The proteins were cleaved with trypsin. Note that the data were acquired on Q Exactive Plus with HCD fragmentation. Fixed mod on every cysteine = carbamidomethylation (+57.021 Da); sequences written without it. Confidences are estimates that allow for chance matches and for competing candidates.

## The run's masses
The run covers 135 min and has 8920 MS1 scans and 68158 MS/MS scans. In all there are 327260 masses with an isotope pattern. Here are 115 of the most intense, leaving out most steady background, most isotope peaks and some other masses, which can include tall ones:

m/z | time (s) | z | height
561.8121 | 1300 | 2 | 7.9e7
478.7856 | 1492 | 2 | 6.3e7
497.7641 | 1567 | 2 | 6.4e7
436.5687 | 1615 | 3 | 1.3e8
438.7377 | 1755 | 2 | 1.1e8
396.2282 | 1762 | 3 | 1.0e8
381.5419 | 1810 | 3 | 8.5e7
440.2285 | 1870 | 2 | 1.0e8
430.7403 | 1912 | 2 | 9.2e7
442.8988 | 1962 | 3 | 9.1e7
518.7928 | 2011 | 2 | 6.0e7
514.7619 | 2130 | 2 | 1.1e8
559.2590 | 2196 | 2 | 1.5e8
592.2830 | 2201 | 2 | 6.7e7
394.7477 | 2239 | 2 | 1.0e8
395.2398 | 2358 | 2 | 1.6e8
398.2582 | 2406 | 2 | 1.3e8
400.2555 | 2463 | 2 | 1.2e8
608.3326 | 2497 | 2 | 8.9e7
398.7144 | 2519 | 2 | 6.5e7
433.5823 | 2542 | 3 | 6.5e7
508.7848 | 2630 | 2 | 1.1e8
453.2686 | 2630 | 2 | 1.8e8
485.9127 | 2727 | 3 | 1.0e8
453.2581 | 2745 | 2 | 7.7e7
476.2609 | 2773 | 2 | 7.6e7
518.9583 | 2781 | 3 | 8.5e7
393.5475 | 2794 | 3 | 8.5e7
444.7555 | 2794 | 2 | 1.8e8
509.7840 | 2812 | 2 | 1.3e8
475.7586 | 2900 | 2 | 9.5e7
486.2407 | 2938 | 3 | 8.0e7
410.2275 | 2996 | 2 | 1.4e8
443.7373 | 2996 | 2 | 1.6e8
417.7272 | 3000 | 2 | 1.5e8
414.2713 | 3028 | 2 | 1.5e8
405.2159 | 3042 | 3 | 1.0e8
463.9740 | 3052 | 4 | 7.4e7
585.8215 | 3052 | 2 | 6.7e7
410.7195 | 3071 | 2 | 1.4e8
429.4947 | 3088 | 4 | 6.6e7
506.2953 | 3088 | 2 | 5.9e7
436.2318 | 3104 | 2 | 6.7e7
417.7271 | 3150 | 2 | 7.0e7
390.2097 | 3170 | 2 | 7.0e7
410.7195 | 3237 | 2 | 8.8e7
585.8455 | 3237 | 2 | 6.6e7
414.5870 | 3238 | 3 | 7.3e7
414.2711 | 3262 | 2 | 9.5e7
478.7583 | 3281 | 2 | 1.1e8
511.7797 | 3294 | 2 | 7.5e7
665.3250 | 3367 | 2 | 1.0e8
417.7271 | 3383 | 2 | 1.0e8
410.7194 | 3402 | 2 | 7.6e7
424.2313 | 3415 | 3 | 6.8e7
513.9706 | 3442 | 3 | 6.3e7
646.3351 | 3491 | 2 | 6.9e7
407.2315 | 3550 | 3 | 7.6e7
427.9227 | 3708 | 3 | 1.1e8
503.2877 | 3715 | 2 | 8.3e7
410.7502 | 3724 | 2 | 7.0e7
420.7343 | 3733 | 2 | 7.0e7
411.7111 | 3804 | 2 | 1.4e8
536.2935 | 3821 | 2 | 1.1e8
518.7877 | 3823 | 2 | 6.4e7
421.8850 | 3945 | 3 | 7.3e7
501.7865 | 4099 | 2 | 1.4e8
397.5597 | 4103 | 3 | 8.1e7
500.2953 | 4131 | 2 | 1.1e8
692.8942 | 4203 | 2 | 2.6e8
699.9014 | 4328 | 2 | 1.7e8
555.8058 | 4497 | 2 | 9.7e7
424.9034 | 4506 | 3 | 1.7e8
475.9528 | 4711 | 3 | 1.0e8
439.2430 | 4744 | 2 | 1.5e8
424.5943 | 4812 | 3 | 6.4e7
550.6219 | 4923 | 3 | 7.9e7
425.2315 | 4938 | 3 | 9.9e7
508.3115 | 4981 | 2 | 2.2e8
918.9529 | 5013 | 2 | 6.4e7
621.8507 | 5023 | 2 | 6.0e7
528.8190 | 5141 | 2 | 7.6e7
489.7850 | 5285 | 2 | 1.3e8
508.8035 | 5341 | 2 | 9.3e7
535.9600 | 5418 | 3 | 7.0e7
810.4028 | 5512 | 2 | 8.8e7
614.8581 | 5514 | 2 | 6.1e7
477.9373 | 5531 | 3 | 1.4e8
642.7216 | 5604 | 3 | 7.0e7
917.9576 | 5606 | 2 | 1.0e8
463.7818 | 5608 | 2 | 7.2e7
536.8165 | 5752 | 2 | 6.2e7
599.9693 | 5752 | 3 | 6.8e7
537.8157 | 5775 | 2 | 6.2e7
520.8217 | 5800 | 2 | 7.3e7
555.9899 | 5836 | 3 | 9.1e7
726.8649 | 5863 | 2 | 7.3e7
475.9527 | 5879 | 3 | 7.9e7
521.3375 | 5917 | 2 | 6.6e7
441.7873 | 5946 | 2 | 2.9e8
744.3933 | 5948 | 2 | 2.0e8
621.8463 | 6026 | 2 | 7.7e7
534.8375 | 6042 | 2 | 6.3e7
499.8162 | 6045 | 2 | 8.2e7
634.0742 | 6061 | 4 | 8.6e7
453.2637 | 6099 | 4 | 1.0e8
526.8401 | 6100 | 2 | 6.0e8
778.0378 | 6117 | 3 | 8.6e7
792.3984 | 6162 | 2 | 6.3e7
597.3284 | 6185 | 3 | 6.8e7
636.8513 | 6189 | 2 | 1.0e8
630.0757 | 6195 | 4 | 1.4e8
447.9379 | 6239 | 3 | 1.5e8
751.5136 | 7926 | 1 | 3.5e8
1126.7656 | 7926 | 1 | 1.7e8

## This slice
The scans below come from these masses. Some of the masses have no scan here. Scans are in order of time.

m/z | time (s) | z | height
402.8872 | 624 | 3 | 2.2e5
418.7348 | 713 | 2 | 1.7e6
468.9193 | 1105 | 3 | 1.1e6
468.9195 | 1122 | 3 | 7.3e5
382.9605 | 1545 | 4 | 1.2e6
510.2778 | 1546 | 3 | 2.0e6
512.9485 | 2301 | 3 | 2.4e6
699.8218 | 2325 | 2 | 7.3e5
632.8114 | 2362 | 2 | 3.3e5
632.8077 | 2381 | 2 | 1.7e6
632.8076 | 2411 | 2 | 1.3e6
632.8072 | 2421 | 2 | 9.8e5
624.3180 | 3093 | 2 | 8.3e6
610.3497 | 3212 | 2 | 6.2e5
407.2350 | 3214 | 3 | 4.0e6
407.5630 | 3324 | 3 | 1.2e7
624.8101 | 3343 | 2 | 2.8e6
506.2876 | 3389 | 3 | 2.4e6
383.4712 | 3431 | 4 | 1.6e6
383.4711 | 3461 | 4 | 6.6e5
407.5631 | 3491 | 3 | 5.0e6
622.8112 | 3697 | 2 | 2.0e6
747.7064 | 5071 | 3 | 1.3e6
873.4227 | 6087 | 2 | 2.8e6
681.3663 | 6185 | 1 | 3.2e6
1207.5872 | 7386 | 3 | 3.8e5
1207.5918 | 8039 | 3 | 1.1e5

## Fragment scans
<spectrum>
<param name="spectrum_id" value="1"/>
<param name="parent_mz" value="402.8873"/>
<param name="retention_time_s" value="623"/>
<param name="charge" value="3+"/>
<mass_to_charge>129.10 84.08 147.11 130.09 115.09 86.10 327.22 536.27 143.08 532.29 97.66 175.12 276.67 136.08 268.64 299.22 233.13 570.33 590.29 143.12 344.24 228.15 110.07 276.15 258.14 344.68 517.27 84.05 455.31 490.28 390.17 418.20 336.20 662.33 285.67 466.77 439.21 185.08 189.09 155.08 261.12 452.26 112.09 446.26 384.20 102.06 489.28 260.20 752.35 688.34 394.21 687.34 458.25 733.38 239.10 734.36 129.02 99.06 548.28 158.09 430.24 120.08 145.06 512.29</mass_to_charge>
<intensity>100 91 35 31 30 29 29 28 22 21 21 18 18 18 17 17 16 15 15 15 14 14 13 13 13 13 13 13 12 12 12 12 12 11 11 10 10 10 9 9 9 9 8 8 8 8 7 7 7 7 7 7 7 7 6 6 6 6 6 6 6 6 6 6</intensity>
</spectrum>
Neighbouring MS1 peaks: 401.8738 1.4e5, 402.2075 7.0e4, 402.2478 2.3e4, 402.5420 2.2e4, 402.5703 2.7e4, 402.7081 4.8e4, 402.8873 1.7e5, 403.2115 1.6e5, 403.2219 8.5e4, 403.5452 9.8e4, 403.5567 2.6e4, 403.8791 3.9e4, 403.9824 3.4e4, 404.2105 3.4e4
Ion assignments: 147.11 (y1) | 276.15 (y2) | 536.27 (y4) | 268.64 (y4++) | 752.35 (y6) | 228.15 (b2) | 327.22 (b3) | 455.31 (b4) | 570.33 (b5) | 285.67 (b5++) | 336.20 (b6++) | 129.10 (y1-H2O) | 130.09 (y1-NH3) | 258.14 (y2-H2O) | 276.67 (b5-H2O++) | 299.22 (a3) | 390.17 (int. PYE) | 84.05 (Imm-E-H2O) | 84.08 (Imm-K-NH3) | 102.06 (Imm-E) | 112.09 (Imm-R-NH3) | 136.08 (Imm-Y)
Best match: RAVKDTPYEK
P(correct): 99%

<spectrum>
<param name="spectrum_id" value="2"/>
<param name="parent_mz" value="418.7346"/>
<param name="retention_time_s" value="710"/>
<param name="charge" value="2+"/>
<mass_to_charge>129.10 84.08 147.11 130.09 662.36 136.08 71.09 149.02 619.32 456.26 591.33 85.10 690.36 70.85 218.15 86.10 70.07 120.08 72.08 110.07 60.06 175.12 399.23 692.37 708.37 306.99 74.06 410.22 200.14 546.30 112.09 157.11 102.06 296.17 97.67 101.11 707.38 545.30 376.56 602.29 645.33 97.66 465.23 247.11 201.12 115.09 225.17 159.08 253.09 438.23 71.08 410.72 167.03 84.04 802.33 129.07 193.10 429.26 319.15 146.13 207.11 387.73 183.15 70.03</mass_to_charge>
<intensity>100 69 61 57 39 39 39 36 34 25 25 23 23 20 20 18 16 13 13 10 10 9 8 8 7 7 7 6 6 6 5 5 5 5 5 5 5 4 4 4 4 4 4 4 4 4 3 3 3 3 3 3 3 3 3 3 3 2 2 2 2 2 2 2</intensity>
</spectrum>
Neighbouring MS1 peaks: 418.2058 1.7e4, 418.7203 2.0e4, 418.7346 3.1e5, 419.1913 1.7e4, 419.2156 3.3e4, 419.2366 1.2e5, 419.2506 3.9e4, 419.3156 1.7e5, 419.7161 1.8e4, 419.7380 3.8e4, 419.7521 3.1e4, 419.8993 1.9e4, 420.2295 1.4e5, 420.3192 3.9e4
Ion assignments: 147.11 (y1) | 218.15 (y2) | 438.23 (y4) | 399.23 (b3) | 456.26 (b4) | 619.32 (b5) | 690.36 (b6) | 129.10 (y1-H2O) | 130.09 (y1-NH3) | 200.14 (y2-H2O) | 201.12 (y2-NH3) | 602.29 (b5-NH3) | 591.33 (a5) | 662.36 (a6) | 84.04 (Imm-E-H2O) | 84.08 (Imm-K-NH3) | 86.10 (Imm-L/I) | 101.11 (Imm-K) | 102.06 (Imm-E) | 112.09 (Imm-R-NH3) | 136.08 (Imm-Y)
Best match: RLEGYAK
P(correct): 45%

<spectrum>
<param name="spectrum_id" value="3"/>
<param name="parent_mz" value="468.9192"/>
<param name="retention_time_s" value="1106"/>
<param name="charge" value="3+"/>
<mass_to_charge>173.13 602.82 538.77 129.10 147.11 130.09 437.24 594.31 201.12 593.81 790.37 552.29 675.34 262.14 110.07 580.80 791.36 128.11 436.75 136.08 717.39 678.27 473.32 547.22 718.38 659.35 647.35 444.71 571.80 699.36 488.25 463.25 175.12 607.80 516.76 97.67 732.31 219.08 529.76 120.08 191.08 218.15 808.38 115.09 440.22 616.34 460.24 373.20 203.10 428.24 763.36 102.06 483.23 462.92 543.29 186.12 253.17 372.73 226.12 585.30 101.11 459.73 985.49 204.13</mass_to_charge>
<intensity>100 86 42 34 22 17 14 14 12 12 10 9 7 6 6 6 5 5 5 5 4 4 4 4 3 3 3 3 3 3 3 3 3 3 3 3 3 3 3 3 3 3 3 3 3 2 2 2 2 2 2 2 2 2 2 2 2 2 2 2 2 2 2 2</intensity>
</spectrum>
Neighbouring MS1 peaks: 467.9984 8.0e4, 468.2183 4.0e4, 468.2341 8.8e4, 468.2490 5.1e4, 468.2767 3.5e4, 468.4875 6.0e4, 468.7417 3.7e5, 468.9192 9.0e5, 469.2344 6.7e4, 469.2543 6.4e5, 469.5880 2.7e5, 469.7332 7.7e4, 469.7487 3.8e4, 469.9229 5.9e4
Ion assignments: 147.11 (y1) | 218.15 (y2) | 473.32 (y4) | 372.73 (y6++) | 437.24 (y7++) | 552.29 (y9++) | 602.82 (y10++) | 659.35 (y11++) | 201.12 (b2) | 594.31 (b10++) | 129.10 (y1-H2O) | 130.09 (y1-NH3) | 543.29 (y9-H2O++) | 593.81 (y10-H2O++) | 585.30 (b10-H2O++) | 173.13 (a2) | 462.92 (parent-H2O+++) | 203.10 (int. TT) | 428.24 (int. RDR) | 101.11 (Imm-K) | 102.06 (Imm-E) | 463.25 (parent-H2O+++ iso1)
Best match: SITTEQ[+0.9840]RDRVAK
P(correct): 95%

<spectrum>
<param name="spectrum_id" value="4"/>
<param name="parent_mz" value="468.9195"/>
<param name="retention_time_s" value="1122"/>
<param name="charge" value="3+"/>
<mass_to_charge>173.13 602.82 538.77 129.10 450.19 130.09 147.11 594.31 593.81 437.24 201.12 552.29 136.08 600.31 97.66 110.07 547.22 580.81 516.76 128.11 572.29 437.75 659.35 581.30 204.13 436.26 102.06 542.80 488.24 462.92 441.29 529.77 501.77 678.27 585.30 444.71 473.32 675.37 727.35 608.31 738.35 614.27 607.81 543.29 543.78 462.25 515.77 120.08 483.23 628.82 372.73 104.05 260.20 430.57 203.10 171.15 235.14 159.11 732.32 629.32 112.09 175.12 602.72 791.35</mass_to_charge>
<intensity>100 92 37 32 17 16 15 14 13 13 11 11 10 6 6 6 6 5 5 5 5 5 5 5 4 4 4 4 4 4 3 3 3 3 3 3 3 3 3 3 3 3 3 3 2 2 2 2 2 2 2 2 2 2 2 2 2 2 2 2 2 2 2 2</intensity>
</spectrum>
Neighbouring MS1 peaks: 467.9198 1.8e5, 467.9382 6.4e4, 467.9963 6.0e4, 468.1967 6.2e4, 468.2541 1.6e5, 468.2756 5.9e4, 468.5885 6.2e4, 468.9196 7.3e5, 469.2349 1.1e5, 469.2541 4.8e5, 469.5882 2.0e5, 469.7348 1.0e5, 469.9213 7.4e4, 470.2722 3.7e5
Same precursor as scan 3 and at about the same time. Recurring here: scan 3's b10++, y1, y4, y6++, y7++, y9++, y10++ and y11++.
Ion assignments: 147.11 (y1) | 159.11 (y3++) | 473.32 (y4) | 372.73 (y6++) | 437.24 (y7++) | 501.77 (y8++) | 552.29 (y9++) | 602.82 (y10++) | 659.35 (y11++) | 201.12 (b2) | 594.31 (b10++) | 129.10 (y1-H2O) | 130.09 (y1-NH3) | 543.29 (y9-H2O++) | 543.78 (y9-NH3++) | 593.81 (y10-H2O++) | 585.30 (b10-H2O++) | 173.13 (a2) | 462.92 (parent-H2O+++) | 203.10 (int. TT) | 102.06 (Imm-E) | 112.09 (Imm-R-NH3)
Best match: SITTEQ[+0.9840]RDRVAK
P(correct): 98%

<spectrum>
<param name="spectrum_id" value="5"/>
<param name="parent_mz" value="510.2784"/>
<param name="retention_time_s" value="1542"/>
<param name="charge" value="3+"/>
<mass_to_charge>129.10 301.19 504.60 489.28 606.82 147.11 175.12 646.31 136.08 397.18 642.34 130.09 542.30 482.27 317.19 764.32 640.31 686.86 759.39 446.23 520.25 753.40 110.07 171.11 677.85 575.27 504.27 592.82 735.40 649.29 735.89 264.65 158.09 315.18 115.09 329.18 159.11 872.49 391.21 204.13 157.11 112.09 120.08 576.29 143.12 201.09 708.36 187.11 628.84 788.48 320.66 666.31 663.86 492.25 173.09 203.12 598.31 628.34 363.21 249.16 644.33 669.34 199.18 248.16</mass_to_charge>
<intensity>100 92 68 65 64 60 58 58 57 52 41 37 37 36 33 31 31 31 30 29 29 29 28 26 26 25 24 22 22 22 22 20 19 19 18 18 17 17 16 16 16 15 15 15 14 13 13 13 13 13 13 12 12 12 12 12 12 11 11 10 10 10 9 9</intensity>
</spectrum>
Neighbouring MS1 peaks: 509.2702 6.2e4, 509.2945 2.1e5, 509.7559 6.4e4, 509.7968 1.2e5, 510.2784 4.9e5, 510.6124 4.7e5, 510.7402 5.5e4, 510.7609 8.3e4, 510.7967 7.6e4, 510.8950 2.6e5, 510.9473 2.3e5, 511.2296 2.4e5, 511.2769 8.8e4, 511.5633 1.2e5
Ion assignments: 175.12 (y1) | 317.19 (y3) | 446.23 (y4) | 575.27 (y5) | 646.31 (y6) | 759.39 (y7) | 872.49 (y8) | 686.86 (y12++) | 264.65 (b4++) | 329.18 (b5++) | 542.30 (b9++) | 606.82 (b10++) | 642.34 (b11++) | 677.85 (b12++) | 157.11 (y1-H2O) | 158.09 (y1-NH3) | 492.25 (y9-H2O++) | 640.31 (b5-NH3) | 320.66 (b5-NH3++) | 753.40 (b6-NH3) | 598.31 (b10-NH3++) | 669.34 (b12-NH3++) | 504.27 (parent-H2O+++) | 504.60 (parent-NH3+++) | 173.09 (int. AE-CO) | 201.09 (int. AE) | 112.09 (Imm-R-NH3)
Best match: RQSREIIAEEAAR
P(correct): 99%

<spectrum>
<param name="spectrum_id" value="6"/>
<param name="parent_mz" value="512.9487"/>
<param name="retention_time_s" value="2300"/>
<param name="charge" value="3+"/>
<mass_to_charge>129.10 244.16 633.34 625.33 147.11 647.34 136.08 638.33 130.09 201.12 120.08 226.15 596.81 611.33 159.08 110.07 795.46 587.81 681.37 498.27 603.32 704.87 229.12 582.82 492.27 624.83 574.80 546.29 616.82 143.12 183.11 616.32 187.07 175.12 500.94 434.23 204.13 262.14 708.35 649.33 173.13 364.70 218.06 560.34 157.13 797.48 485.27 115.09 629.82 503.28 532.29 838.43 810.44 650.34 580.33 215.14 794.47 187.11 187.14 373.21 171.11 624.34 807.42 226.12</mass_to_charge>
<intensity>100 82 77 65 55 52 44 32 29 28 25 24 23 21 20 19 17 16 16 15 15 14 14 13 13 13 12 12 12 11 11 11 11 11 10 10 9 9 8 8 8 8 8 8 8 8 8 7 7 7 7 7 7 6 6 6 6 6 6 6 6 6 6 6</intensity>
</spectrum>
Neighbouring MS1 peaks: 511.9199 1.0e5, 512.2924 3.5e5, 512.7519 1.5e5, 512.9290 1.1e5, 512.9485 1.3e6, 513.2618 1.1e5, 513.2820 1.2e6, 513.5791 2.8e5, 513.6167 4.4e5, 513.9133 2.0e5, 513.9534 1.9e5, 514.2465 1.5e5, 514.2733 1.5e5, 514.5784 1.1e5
Ion assignments: 147.11 (y1) | 244.16 (y2) | 364.70 (b6++) | 546.29 (b9++) | 596.81 (b10++) | 647.34 (b11++) | 129.10 (y1-H2O) | 130.09 (y1-NH3) | 226.15 (y2-H2O) | 810.44 (b7-NH3) | 587.81 (b10-H2O++) | 638.33 (b11-H2O++) | 136.08 (Imm-Y)
Best match: RGVCVRVYTTTPK
P(correct): 90%

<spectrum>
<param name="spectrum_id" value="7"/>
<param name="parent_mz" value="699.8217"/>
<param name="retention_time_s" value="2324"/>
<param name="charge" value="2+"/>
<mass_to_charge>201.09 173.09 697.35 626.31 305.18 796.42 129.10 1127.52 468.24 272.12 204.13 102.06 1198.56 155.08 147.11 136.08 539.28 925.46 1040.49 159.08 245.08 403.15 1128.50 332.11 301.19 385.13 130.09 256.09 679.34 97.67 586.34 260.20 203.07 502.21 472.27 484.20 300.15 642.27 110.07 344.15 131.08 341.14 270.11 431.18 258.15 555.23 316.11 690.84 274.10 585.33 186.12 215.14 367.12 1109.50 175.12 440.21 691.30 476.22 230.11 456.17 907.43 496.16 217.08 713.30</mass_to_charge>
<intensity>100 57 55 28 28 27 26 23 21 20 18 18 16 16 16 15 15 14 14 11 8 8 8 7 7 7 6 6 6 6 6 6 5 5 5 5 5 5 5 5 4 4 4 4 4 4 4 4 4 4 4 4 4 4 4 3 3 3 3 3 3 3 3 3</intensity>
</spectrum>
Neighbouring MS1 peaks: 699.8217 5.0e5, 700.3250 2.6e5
Ion assignments: 147.11 (y1) | 204.13 (y2) | 305.18 (y3) | 468.24 (y4) | 539.28 (y5) | 626.31 (y6) | 697.35 (y7) | 796.42 (y8) | 925.46 (y9) | 1040.49 (y10) | 1127.52 (y11) | 1198.56 (y12) | 201.09 (b2) | 272.12 (b3) | 129.10 (y1-H2O) | 130.09 (y1-NH3) | 186.12 (y2-H2O) | 679.34 (y7-H2O) | 1109.50 (y11-H2O) | 341.14 (b4-H2O) | 456.17 (b5-H2O) | 173.09 (a2) | 691.30 (parent-NH3++) | 131.08 (int. AS-CO) | 159.08 (int. AS) | 203.07 (int. SD) | 217.08 (int. DE-CO) | 230.11 (int. ASA) | 245.08 (int. DE) | 256.09 (int. ASD-H2O) | 258.15 (int. VAS) | 274.10 (int. ASD) | 300.15 (int. EVA) | 332.11 (int. SDE) | 344.15 (int. DEV) | 403.15 (int. EASD) | 431.18 (int. SDEV) | 102.06 (Imm-E) | 136.08 (Imm-Y)
Best match: AEASDEVASAYTGK
P(correct): 99%

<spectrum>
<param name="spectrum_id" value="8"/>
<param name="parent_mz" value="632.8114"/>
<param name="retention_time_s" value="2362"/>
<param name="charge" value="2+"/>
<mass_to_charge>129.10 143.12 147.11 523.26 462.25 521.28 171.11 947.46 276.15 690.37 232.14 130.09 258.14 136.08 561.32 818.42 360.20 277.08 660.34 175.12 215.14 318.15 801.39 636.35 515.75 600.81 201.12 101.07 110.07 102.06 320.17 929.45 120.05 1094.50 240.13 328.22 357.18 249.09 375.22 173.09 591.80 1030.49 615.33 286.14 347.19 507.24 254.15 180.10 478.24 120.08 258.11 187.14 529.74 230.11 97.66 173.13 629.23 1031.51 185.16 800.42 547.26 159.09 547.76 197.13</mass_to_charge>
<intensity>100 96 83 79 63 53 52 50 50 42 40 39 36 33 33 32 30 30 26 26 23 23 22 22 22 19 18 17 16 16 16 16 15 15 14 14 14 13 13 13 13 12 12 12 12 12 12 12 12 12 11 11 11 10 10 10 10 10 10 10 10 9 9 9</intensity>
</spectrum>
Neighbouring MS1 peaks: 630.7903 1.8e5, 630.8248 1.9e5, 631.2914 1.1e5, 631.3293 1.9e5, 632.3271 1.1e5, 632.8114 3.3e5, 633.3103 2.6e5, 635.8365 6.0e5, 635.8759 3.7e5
Ion assignments: 147.11 (y1) | 276.15 (y2) | 375.22 (y3) | 462.25 (y4) | 561.32 (y5) | 690.37 (y6) | 818.42 (y7) | 947.46 (y8) | 1094.50 (y9) | 547.76 (y9++) | 171.11 (b2) | 318.15 (b3) | 129.10 (y1-H2O) | 130.09 (y1-NH3) | 258.14 (y2-H2O) | 800.42 (y7-H2O) | 801.39 (y7-NH3) | 929.45 (y8-H2O) | 515.75 (y9-CH4SO++) | 254.15 (b3-CH4SO) | 143.12 (a2) | 230.11 (int. EQ-CO) | 249.09 (int. M[+15.9949]E-CO) | 258.11 (int. EQ) | 277.08 (int. M[+15.9949]E) | 357.18 (int. QQ[+0.9840]V) | 101.07 (Imm-Q) | 102.06 (Imm-E)
Best match: GLM[+15.9949]EQQ[+0.9840]VSVEK
P(correct): 98%

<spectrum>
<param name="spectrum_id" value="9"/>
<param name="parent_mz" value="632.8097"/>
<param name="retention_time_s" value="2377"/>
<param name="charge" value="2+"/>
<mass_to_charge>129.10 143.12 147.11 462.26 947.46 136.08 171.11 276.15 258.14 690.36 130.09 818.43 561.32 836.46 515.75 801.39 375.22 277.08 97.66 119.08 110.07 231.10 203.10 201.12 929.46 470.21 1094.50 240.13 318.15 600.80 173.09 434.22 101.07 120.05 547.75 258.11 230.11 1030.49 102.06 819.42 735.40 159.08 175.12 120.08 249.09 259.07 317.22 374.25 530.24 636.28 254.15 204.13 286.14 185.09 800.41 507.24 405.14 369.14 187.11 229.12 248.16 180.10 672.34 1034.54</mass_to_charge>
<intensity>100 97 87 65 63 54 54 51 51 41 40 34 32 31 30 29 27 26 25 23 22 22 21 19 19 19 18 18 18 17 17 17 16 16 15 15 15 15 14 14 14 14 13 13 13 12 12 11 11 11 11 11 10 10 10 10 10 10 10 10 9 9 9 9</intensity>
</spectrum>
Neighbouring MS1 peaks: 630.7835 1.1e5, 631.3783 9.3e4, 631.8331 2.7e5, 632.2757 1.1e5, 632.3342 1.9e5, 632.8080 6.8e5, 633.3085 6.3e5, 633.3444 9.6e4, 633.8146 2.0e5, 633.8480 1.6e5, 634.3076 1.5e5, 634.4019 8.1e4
The same precursor as scan 8 and at about the same time. Recurring here: that scan's y3, y4, y5, y6, y7, y8, y9 and y9++.
Ion assignments: 147.11 (y1) | 276.15 (y2) | 375.22 (y3) | 462.26 (y4) | 561.32 (y5) | 690.36 (y6) | 818.43 (y7) | 947.46 (y8) | 1094.50 (y9) | 547.75 (y9++) | 171.11 (b2) | 318.15 (b3) | 129.10 (y1-H2O) | 130.09 (y1-NH3) | 258.14 (y2-H2O) | 800.41 (y7-H2O) | 801.39 (y7-NH3) | 929.46 (y8-H2O) | 515.75 (y9-CH4SO++) | 254.15 (b3-CH4SO) | 143.12 (a2) | 600.80 (parent-CH4SO++) | 187.11 (int. VS) | 201.12 (int. Q[+0.9840]V-CO) | 229.12 (int. Q[+0.9840]V) | 230.11 (int. EQ-CO) | 249.09 (int. M[+15.9949]E-CO) | 258.11 (int. EQ) | 259.07 (int. M[+15.9949]E-H2O) | 277.08 (int. M[+15.9949]E) | 405.14 (int. M[+15.9949]EQ) | 101.07 (Imm-Q) | 102.06 (Imm-E)
Best match: GLM[+15.9949]EQQ[+0.9840]VSVEK
P(correct): 98%

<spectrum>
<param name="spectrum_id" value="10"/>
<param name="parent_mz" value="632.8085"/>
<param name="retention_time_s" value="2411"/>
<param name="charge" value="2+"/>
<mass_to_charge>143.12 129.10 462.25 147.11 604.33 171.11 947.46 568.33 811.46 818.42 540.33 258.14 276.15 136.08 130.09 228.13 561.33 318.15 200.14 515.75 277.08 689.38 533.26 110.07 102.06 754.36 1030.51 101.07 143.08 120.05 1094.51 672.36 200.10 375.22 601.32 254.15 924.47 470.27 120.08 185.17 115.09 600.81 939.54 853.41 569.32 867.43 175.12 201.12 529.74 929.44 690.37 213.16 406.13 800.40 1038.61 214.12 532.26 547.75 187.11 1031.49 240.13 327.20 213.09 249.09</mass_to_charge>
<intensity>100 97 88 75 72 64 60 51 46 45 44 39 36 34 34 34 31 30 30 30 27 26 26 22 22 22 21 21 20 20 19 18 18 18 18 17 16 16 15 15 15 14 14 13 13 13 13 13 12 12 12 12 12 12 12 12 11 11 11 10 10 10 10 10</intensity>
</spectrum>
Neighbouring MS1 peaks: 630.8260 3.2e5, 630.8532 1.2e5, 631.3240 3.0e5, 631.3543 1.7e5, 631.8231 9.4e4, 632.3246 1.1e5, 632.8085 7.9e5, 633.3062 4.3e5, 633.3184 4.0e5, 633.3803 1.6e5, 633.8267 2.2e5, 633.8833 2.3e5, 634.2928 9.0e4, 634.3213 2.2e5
Same precursor as scan 9. A modification may sit on another residue here, which would move the fragments between the two sites. Recurring here: scan 9's y2, y3, y4, y5, y7, y8, y9 and y9++.
Ion assignments: 147.11 (y1) | 276.15 (y2) | 375.22 (y3) | 462.25 (y4) | 561.33 (y5) | 689.38 (y6) | 818.42 (y7) | 947.46 (y8) | 1094.51 (y9) | 547.75 (y9++) | 171.11 (b2) | 318.15 (b3) | 129.10 (y1-H2O) | 130.09 (y1-NH3) | 258.14 (y2-H2O) | 672.36 (y6-NH3) | 1030.51 (y9-CH4SO) | 515.75 (y9-CH4SO++) | 254.15 (b3-CH4SO) | 143.12 (a2) | 600.81 (parent-CH4SO++) | 187.11 (int. VS) | 200.14 (int. QV-CO) | 228.13 (int. QV) | 249.09 (int. M[+15.9949]E-CO) | 277.08 (int. M[+15.9949]E) | 406.13 (int. M[+15.9949]EQ[+0.9840]) | 101.07 (Imm-Q) | 102.06 (Imm-E)
Best match: GLM[+15.9949]EQ[+0.9840]QVSVEK
P(correct): 90%
Next best: GLM[+15.9949]EQQ[+0.9840]VSVEK, 5%

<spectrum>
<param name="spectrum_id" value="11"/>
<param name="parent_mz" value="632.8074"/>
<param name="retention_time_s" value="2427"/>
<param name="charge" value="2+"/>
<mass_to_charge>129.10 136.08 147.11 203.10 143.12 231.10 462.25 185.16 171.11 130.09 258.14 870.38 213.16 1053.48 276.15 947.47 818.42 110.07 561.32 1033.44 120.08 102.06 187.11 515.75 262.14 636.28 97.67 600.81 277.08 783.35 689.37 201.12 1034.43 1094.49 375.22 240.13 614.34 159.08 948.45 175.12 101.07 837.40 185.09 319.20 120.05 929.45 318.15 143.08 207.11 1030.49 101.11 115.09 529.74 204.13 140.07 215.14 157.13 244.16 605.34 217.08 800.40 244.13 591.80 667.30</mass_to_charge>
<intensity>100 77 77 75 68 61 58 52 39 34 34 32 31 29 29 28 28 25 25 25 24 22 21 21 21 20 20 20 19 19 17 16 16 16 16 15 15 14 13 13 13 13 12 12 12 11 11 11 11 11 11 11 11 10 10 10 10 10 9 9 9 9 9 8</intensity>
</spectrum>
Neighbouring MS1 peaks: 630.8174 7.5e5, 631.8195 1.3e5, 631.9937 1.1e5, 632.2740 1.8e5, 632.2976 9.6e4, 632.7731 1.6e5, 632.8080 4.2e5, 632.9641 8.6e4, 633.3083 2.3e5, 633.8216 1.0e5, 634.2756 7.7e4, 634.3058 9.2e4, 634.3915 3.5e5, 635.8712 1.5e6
The same precursor as scan 10 and at about the same time. Recurring here: scan 10's y2, y3, y4, y5, y6, y7, y8 and y9.
Ion assignments: 147.11 (y1) | 276.15 (y2) | 375.22 (y3) | 462.25 (y4) | 561.32 (y5) | 689.37 (y6) | 818.42 (y7) | 947.47 (y8) | 1094.49 (y9) | 171.11 (b2) | 318.15 (b3) | 129.10 (y1-H2O) | 130.09 (y1-NH3) | 258.14 (y2-H2O) | 800.40 (y7-H2O) | 929.45 (y8-H2O) | 143.12 (a2) | 600.81 (parent-CH4SO++) | 101.07 (Imm-Q) | 101.11 (Imm-K) | 102.06 (Imm-E)
Best match: GLM[+15.9949]EQ[+0.9840]QVSVEK
P(correct): 95%

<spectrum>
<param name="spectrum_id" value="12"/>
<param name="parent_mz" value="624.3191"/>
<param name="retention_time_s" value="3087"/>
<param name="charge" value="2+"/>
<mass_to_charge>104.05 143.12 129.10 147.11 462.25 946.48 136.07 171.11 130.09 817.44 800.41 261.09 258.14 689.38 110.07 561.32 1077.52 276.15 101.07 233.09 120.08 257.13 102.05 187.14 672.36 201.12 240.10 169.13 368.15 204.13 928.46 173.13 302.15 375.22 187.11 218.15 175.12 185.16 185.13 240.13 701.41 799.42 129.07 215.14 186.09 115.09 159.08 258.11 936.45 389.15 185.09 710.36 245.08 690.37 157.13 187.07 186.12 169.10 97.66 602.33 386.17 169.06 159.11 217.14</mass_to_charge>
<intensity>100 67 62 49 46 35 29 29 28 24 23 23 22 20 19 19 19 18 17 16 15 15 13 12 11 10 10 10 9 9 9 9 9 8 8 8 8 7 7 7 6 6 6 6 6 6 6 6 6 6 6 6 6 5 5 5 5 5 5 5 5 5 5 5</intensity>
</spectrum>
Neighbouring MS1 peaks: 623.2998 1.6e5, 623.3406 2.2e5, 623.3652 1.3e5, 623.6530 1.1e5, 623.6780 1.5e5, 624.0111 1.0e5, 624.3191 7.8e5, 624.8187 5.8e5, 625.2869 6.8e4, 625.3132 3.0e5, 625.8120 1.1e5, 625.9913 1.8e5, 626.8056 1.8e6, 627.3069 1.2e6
Compared with scan 11, this peptide measures about 16.98 Da lighter. Recurring here: that scan's b2, y1, y2, y3, y4, y5 and y6. Moved by the same mass: that scan's y9 to 1077.52.
Ion assignments: 147.11 (y1) | 276.15 (y2) | 375.22 (y3) | 462.25 (y4) | 561.32 (y5) | 689.38 (y6) | 817.44 (y7) | 946.48 (y8) | 1077.52 (y9) | 171.11 (b2) | 302.15 (b3) | 129.10 (y1-H2O) | 130.09 (y1-NH3) | 258.14 (y2-H2O) | 672.36 (y6-NH3) | 799.42 (y7-H2O) | 800.41 (y7-NH3) | 928.46 (y8-H2O) | 143.12 (a2) | 159.11 (int. VS-CO) | 169.10 (int. VS-H2O) | 187.11 (int. VS) | 233.09 (int. ME-CO) | 240.10 (int. EQ-H2O) | 258.11 (int. EQ) | 261.09 (int. ME) | 368.15 (int. EQQ-H2O) | 386.17 (int. EQQ) | 389.15 (int. MEQ) | 101.07 (Imm-Q) | 102.05 (Imm-E) | 104.05 (Imm-M)
Best match: GLMEQQVSVEK
P(correct): 99%

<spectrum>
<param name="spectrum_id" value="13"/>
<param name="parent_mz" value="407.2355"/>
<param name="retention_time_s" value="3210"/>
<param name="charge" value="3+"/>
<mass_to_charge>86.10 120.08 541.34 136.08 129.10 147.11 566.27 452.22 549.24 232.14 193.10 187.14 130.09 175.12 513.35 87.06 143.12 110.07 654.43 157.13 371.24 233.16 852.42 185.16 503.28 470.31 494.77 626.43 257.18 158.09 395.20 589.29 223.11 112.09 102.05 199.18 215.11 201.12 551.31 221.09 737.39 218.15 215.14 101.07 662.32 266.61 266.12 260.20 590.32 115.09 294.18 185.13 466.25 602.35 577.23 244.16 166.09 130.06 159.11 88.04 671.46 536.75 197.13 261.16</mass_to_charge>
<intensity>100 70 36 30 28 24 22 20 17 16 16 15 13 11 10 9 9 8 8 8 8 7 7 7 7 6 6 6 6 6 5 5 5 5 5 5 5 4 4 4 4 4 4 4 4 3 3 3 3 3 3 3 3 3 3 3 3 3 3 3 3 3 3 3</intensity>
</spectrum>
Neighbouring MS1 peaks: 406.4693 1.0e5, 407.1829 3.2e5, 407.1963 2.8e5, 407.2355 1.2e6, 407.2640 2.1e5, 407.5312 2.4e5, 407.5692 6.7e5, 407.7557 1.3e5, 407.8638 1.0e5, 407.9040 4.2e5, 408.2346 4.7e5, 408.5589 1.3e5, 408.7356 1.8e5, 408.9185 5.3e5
Ion assignments: 175.12 (y1) | 232.14 (y2) | 395.20 (y3) | 452.22 (y4) | 566.27 (y5) | 503.28 (y9++) | 215.14 (b2) | 371.24 (b3) | 470.31 (b4) | 541.34 (b5) | 654.43 (b6) | 158.09 (y1-NH3) | 215.11 (y2-NH3) | 549.24 (y5-NH3) | 662.32 (y6-NH3) | 494.77 (y9-NH3++) | 551.31 (y10-NH3++) | 197.13 (b2-H2O) | 187.14 (a2) | 513.35 (a5) | 626.43 (a6) | 157.13 (int. AI-CO) | 185.13 (int. AI) | 193.10 (int. GY-CO) | 221.09 (int. GY) | 86.10 (Imm-L/I) | 87.06 (Imm-N) | 112.09 (Imm-R-NH3) | 136.08 (Imm-Y)
Best match: TIRVAINGYGR
P(correct): 99%

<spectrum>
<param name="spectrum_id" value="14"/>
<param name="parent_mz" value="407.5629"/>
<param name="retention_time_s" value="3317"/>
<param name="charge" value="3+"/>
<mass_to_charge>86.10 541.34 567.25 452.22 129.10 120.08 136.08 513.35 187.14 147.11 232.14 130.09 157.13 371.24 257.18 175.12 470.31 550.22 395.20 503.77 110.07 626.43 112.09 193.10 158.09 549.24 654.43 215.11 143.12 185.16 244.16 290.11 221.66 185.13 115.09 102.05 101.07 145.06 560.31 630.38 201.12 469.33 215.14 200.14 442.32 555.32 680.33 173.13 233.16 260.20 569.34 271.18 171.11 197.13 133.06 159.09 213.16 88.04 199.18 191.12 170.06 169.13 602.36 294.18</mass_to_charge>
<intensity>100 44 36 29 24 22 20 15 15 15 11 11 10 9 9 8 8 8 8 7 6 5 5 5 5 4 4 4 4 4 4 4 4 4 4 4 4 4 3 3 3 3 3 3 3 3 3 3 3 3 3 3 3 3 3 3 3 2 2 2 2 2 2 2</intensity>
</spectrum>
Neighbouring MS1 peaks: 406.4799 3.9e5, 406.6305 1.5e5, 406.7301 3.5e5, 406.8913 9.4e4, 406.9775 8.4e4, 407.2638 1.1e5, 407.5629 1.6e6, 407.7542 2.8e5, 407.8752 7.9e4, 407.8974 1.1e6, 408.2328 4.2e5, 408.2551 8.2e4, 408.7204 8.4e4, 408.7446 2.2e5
Compared with scan 13, this peptide measures about 0.98 Da heavier. The peaks in common include that scan's b3, b4, b5, b6, y1, y2, y3 and y4. Shifted by that mass, divided by the ion's charge: scan 13's y5 to 567.25, y9++ to 503.77.
Ion assignments: 175.12 (y1) | 232.14 (y2) | 395.20 (y3) | 452.22 (y4) | 567.25 (y5) | 680.33 (y6) | 503.77 (y9++) | 560.31 (y10++) | 215.14 (b2) | 371.24 (b3) | 470.31 (b4) | 541.34 (b5) | 271.18 (b5++) | 654.43 (b6) | 158.09 (y1-NH3) | 215.11 (y2-NH3) | 550.22 (y5-NH3) | 197.13 (b2-H2O) | 187.14 (a2) | 513.35 (a5) | 626.43 (a6) | 143.12 (int. VA-CO) | 157.13 (int. AI-CO) | 171.11 (int. VA) | 185.13 (int. AI) | 86.10 (Imm-L/I) | 112.09 (Imm-R-NH3) | 136.08 (Imm-Y)
Best match: TIRVAIN[+0.9840]GYGR
P(correct): 99%

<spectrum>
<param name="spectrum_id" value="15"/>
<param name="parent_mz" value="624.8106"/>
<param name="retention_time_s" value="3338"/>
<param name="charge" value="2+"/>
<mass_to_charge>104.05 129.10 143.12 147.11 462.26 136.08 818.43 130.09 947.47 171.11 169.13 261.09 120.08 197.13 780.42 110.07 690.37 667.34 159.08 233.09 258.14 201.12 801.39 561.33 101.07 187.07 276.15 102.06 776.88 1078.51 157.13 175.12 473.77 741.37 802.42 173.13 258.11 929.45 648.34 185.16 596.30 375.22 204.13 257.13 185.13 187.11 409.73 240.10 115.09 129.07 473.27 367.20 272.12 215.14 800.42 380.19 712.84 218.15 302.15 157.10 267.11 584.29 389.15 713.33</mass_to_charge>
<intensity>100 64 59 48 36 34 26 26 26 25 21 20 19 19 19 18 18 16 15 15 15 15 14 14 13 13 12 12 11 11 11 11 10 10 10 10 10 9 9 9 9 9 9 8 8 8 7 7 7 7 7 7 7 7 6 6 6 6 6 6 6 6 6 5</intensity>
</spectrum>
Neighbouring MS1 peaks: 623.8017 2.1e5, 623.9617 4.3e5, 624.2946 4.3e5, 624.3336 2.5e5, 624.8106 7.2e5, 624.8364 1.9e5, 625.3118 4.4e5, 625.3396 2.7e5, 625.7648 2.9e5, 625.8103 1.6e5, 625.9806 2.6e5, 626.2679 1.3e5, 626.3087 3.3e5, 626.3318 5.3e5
Against scan 12, the neutral mass is about 0.98 Da heavier. Recurring here: scan 12's b2, b3, y1, y2, y3, y4 and y5. Moved by the same mass: scan 12's y6 to 690.37, y7 to 818.43, y8 to 947.47, y9 to 1078.51.
Ion assignments: 147.11 (y1) | 276.15 (y2) | 375.22 (y3) | 462.26 (y4) | 561.33 (y5) | 690.37 (y6) | 818.43 (y7) | 947.47 (y8) | 1078.51 (y9) | 596.30 (y10++) | 171.11 (b2) | 302.15 (b3) | 129.10 (y1-H2O) | 130.09 (y1-NH3) | 258.14 (y2-H2O) | 800.42 (y7-H2O) | 801.39 (y7-NH3) | 929.45 (y8-H2O) | 143.12 (a2) | 187.11 (int. VS) | 233.09 (int. ME-CO) | 240.10 (int. EQ-H2O) | 258.11 (int. EQ) | 261.09 (int. ME) | 389.15 (int. MEQ) | 101.07 (Imm-Q) | 102.06 (Imm-E) | 104.05 (Imm-M)
Best match: GLMEQQ[+0.9840]VSVEK
P(correct): 98%

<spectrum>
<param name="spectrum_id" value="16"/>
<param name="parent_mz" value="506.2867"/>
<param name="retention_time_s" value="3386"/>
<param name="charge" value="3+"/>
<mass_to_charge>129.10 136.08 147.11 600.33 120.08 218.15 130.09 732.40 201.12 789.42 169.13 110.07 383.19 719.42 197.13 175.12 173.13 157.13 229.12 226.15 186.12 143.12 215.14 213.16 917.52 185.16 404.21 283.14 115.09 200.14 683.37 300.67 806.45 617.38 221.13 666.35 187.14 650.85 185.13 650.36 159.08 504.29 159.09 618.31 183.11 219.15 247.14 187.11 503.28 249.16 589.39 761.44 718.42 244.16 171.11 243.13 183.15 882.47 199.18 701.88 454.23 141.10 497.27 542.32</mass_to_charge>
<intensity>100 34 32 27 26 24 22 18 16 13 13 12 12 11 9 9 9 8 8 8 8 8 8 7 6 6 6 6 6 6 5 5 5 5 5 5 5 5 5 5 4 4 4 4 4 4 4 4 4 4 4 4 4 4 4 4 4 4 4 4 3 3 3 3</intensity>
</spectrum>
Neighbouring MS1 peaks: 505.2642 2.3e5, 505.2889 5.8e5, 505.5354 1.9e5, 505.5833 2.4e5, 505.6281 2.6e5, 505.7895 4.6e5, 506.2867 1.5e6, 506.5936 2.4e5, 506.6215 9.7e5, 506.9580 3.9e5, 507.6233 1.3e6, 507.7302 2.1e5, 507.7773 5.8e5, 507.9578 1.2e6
Ion assignments: 147.11 (y1) | 218.15 (y2) | 404.21 (y4) | 503.28 (y5) | 600.33 (y6) | 300.67 (y6++) | 504.29 (b4) | 617.38 (b5) | 732.40 (b6) | 789.42 (b7) | 917.52 (b8) | 650.36 (b12++) | 129.10 (y1-H2O) | 130.09 (y1-NH3) | 200.14 (y2-H2O) | 201.12 (y2-NH3) | 882.47 (y9-H2O) | 383.19 (int. PVAD) | 454.23 (int. PVADA) | 120.08 (Imm-F)
Best match: FRVTLDGKPVADAK
P(correct): 99%

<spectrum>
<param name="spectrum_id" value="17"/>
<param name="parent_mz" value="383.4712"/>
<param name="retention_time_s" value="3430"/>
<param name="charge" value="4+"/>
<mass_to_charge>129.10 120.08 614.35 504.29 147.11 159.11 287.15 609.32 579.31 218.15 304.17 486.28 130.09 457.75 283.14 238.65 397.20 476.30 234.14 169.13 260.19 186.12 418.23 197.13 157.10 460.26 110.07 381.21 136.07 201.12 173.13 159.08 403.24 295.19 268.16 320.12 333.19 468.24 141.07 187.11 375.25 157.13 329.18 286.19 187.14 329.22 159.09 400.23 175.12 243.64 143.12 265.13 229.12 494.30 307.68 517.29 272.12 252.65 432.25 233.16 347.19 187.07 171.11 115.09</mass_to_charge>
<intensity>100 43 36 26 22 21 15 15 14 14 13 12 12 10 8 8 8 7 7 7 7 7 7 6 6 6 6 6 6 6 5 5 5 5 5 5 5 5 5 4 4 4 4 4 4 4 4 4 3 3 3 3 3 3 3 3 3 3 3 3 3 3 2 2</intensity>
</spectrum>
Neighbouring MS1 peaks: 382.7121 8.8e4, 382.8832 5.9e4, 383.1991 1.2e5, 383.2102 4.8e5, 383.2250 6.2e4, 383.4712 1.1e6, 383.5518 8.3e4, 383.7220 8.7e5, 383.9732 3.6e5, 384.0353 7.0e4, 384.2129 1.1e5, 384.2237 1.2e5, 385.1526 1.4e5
Ion assignments: none made
Best match: not identified

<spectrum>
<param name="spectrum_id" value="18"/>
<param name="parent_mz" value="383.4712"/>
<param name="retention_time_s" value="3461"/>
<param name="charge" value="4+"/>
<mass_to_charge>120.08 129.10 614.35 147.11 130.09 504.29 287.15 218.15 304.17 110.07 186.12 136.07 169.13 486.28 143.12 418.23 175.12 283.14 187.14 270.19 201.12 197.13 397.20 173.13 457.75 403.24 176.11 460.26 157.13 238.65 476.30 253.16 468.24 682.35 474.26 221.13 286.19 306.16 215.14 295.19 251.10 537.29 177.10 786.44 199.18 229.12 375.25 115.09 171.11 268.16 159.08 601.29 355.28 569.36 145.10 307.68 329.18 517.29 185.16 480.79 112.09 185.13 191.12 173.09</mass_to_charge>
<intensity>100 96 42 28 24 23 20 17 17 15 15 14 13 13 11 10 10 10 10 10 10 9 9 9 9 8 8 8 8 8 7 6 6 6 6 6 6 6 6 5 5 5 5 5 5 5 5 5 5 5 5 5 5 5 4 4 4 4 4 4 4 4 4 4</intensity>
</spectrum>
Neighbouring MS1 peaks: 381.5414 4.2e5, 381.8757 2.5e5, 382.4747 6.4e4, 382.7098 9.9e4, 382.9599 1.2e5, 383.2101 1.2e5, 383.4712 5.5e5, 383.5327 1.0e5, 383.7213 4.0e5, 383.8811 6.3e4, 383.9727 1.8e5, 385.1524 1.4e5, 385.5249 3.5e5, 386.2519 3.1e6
Ion assignments: none made
Best match: unidentified

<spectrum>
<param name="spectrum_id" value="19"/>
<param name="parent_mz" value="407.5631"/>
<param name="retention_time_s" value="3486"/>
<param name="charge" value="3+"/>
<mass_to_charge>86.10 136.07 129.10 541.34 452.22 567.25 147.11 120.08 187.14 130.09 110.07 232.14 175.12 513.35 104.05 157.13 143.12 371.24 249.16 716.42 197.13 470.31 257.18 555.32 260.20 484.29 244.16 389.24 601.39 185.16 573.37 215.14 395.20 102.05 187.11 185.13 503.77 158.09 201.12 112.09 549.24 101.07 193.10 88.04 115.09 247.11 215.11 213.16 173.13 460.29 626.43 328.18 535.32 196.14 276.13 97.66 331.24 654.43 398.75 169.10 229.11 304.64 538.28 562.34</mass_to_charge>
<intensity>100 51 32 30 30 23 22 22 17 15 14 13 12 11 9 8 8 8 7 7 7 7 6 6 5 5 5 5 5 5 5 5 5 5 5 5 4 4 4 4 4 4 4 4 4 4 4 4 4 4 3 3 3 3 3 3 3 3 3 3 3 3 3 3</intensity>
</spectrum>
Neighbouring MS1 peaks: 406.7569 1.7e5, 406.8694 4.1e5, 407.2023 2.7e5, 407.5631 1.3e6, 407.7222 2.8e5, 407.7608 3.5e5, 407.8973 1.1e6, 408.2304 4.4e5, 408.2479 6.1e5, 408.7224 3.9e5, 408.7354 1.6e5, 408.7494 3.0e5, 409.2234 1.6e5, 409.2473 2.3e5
Same precursor as scan 14, but 3 min later. Shared peaks include scan 14's b5, b6, y1, y2, y3, y4, y5 and y9++.
Ion assignments: 175.12 (y1) | 232.14 (y2) | 395.20 (y3) | 452.22 (y4) | 567.25 (y5) | 503.77 (y9++) | 215.14 (b2) | 371.24 (b3) | 470.31 (b4) | 541.34 (b5) | 654.43 (b6) | 158.09 (y1-NH3) | 215.11 (y2-NH3) | 197.13 (b2-H2O) | 187.14 (a2) | 513.35 (a5) | 626.43 (a6) | 157.13 (int. AI-CO) | 185.13 (int. AI) | 86.10 (Imm-L/I) | 112.09 (Imm-R-NH3) | 136.07 (Imm-Y)
Best match: TIRVAIN[+0.9840]GYGR
P(correct): 99%

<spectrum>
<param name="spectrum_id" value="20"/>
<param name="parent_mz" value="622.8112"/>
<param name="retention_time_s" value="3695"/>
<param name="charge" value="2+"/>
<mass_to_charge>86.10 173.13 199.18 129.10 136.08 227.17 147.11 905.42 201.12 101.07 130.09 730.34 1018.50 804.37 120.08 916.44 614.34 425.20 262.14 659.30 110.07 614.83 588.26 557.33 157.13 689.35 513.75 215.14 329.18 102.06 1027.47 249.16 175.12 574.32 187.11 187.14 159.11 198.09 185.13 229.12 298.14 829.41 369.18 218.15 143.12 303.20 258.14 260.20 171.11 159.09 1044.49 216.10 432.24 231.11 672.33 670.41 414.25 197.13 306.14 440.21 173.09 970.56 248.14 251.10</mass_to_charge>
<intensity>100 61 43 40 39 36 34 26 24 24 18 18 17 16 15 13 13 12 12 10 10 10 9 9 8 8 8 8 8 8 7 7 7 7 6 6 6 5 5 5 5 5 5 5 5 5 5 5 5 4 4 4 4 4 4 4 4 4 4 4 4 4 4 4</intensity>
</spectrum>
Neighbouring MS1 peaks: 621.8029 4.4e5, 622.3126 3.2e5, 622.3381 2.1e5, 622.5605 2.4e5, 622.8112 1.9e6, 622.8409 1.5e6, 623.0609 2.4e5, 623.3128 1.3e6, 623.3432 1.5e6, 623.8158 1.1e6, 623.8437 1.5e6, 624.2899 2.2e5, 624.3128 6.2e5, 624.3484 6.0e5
Ion assignments: 147.11 (y1) | 262.14 (y2) | 425.20 (y3) | 588.26 (y4) | 659.30 (y5) | 730.34 (y6) | 829.41 (y7) | 916.44 (y8) | 1044.49 (y9) | 201.12 (b2) | 329.18 (b3) | 129.10 (y1-H2O) | 130.09 (y1-NH3) | 1027.47 (y9-NH3) | 513.75 (y9-H2O++) | 173.13 (a2) | 143.12 (int. VA-CO) | 159.11 (int. SV-CO) | 171.11 (int. VA) | 187.11 (int. SV) | 198.09 (int. QS-H2O) | 216.10 (int. QS) | 258.14 (int. SVA) | 306.14 (int. AAY) | 86.10 (Imm-L/I) | 101.07 (Imm-Q) | 136.08 (Imm-Y)
Best match: SIQSVAAYYDK
P(correct): 99%
Probable co-eluting peptide: ILITDDAAEGVK (2+), giving 227.17 (b2) | 303.20 (y3) | 432.24 (y4) | 574.32 (y6) | 689.35 (y7) | 804.37 (y8) | 905.42 (y9) | 1018.50 (y10)

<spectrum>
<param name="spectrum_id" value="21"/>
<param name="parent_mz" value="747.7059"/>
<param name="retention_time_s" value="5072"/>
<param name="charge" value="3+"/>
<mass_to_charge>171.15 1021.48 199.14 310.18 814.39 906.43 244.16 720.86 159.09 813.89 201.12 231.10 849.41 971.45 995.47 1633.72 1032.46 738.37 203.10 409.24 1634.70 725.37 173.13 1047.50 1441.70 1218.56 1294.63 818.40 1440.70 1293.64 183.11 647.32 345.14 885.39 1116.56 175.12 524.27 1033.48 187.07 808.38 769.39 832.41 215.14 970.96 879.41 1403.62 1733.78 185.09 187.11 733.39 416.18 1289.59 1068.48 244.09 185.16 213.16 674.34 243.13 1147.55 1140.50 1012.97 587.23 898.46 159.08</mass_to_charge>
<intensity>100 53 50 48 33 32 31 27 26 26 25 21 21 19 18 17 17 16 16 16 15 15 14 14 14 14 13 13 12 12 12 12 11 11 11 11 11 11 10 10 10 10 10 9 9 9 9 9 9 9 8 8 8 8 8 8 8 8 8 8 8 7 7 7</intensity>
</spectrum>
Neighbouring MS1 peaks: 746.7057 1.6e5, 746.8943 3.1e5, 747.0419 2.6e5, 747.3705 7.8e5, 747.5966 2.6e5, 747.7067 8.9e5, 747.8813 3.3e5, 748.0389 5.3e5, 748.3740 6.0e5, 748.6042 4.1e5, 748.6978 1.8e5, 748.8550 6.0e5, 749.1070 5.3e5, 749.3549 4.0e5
Ion assignments: 310.18 (y2) | 409.24 (y3) | 524.27 (y4) | 995.47 (y9) | 1293.64 (y12) | 647.32 (y12++) | 1440.70 (y13) | 720.86 (y13++) | 813.89 (y14++) | 849.41 (y15++) | 906.43 (y16++) | 970.96 (y17++) | 1021.48 (y18++) | 199.14 (b2) | 1047.50 (b19++) | 1012.97 (y18-NH3++) | 171.15 (a2) | 159.08 (int. GT) | 173.13 (int. VT-CO) | 183.11 (int. VT-H2O) | 185.09 (int. PS) | 201.12 (int. VT) | 203.10 (int. TE-CO) | 231.10 (int. TE) | 244.09 (int. EN) | 345.14 (int. TEN) | 416.18 (int. TENA) | 587.23 (int. PSGTED) | 159.09 (Imm-W) | 814.39 (y14++ iso1) | 971.45 (y17++ iso1) | 1441.70 (y13 iso1)
Best match: VVTENAWFAARPSGTEDVYK at M+1
P(correct): 99%

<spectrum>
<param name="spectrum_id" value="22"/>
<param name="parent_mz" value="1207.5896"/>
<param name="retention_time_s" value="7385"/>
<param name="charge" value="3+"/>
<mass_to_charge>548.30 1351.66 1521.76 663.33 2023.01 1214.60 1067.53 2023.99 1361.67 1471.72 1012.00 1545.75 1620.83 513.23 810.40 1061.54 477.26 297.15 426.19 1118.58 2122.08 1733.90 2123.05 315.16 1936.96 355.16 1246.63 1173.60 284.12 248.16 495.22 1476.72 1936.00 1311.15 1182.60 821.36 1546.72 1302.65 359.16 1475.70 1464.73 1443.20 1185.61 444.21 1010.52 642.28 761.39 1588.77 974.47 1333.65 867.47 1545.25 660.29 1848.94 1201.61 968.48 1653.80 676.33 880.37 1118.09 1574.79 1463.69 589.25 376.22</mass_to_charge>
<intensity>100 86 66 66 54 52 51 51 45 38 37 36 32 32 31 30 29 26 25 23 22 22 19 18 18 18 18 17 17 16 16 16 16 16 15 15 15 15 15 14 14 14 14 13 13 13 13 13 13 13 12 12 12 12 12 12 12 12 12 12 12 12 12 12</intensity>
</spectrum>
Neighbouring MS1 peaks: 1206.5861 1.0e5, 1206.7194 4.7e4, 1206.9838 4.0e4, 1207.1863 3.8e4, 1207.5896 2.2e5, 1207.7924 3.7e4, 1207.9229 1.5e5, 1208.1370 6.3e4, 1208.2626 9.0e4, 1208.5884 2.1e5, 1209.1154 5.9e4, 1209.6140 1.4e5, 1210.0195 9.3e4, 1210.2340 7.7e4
Ion assignments: 248.16 (y2) | 376.22 (y3) | 477.26 (y4) | 548.30 (y5) | 663.33 (y6) | 810.40 (y7) | 1010.52 (y9) | 1067.53 (y10) | 1214.60 (y11) | 1351.66 (y12) | 676.33 (y12++) | 1464.73 (y13) | 1521.76 (y14) | 761.39 (y14++) | 1620.83 (y15) | 1733.90 (y16) | 867.47 (y16++) | 1848.94 (y17) | 968.48 (y18++) | 2023.01 (y19) | 1012.00 (y19++) | 2122.08 (y20) | 1061.54 (y20++) | 1118.09 (y21++) | 1246.63 (y23++) | 1311.15 (y24++) | 1361.67 (y25++) | 1443.20 (y26++) | 1471.72 (y27++) | 1545.25 (y28++) | 1588.77 (y29++) | 315.16 (b4) | 444.21 (b5) | 1333.65 (y12-H2O) | 1173.60 (y22-NH3++) | 1302.65 (y24-NH3++) | 297.15 (b4-H2O) | 426.19 (b5-H2O) | 513.23 (b6-H2O) | 660.29 (b7-H2O) | 880.37 (b9-H2O) | 1545.75 (y28++ iso1)
Best match: AAATESFGYTEEQLVSSDIVGIHFGSLFDATQTK at M+1
P(correct): 99%

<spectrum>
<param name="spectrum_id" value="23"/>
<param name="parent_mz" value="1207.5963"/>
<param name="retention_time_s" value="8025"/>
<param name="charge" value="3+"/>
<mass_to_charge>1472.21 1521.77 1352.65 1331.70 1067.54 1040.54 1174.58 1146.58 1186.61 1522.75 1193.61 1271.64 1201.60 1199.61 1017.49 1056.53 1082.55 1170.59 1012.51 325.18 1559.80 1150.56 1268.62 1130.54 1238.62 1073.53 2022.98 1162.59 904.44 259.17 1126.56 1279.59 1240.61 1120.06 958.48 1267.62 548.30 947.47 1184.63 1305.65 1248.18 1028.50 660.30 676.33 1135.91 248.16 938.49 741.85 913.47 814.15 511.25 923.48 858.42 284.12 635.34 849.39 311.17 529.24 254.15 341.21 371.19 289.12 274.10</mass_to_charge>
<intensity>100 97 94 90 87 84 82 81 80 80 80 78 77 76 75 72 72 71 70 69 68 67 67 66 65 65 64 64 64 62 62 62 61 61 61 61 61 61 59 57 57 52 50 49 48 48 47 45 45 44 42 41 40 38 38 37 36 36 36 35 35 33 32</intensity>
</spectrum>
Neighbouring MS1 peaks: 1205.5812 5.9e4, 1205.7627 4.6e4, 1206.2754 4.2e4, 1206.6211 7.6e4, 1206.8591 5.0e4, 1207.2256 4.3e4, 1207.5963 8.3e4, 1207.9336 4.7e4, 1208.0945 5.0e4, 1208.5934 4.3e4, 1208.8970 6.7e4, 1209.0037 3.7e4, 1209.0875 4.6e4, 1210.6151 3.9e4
Ion assignments: 248.16 (y2) | 548.30 (y5) | 923.48 (y8) | 1067.54 (y10) | 676.33 (y12++) | 1521.77 (y14) | 2022.98 (y19) | 1305.65 (b25++) | 1352.65 (y25-H2O++) | 660.30 (b7-H2O) | 1268.62 (b24-NH3++) | 1201.60 (parent-NH3+++) | 341.21 (int. QLV) | 371.19 (int. EQL)
Best match: AAATESFGYTEEQLVSSDIVGIHFGSLFDATQTK at M+1
P(correct): 50%
Next best: AAATESFGYTEEQ[+0.9840]LVSSDIVGIHFGSLFDATQTK, 10%

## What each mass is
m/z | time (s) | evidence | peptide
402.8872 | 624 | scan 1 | RAVKDTPYEK
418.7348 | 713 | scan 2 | RLEGYAK (only a guess)
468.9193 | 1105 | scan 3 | SITTEQ[+0.9840]RDRVAK
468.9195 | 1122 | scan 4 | SITTEQ[+0.9840]RDRVAK
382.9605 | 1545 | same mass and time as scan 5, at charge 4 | RQSREIIAEEAAR
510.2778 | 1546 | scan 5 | RQSREIIAEEAAR
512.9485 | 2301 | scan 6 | RGVCVRVYTTTPK
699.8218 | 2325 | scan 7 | AEASDEVASAYTGK
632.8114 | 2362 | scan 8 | GLM[+15.9949]EQQ[+0.9840]VSVEK
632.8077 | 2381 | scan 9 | GLM[+15.9949]EQQ[+0.9840]VSVEK
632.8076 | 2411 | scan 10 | GLM[+15.9949]EQ[+0.9840]QVSVEK (site uncertain)
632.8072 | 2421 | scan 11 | GLM[+15.9949]EQ[+0.9840]QVSVEK
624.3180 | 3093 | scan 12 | GLMEQQVSVEK
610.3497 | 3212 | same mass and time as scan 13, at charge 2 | TIRVAINGYGR
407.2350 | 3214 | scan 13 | TIRVAINGYGR
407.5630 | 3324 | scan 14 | TIRVAIN[+0.9840]GYGR
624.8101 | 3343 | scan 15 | GLMEQQ[+0.9840]VSVEK
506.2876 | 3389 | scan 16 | FRVTLDGKPVADAK
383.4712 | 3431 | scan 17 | no label
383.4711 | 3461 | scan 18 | no label
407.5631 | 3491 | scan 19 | TIRVAIN[+0.9840]GYGR
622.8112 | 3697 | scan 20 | SIQSVAAYYDK
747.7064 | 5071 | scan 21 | VVTENAWFAARPSGTEDVYK at M+1
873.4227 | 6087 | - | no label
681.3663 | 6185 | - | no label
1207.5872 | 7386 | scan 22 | AAATESFGYTEEQLVSSDIVGIHFGSLFDATQTK at M+1
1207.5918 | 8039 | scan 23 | AAATESFGYTEEQLVSSDIVGIHFGSLFDATQTK at M+1 (uncertain)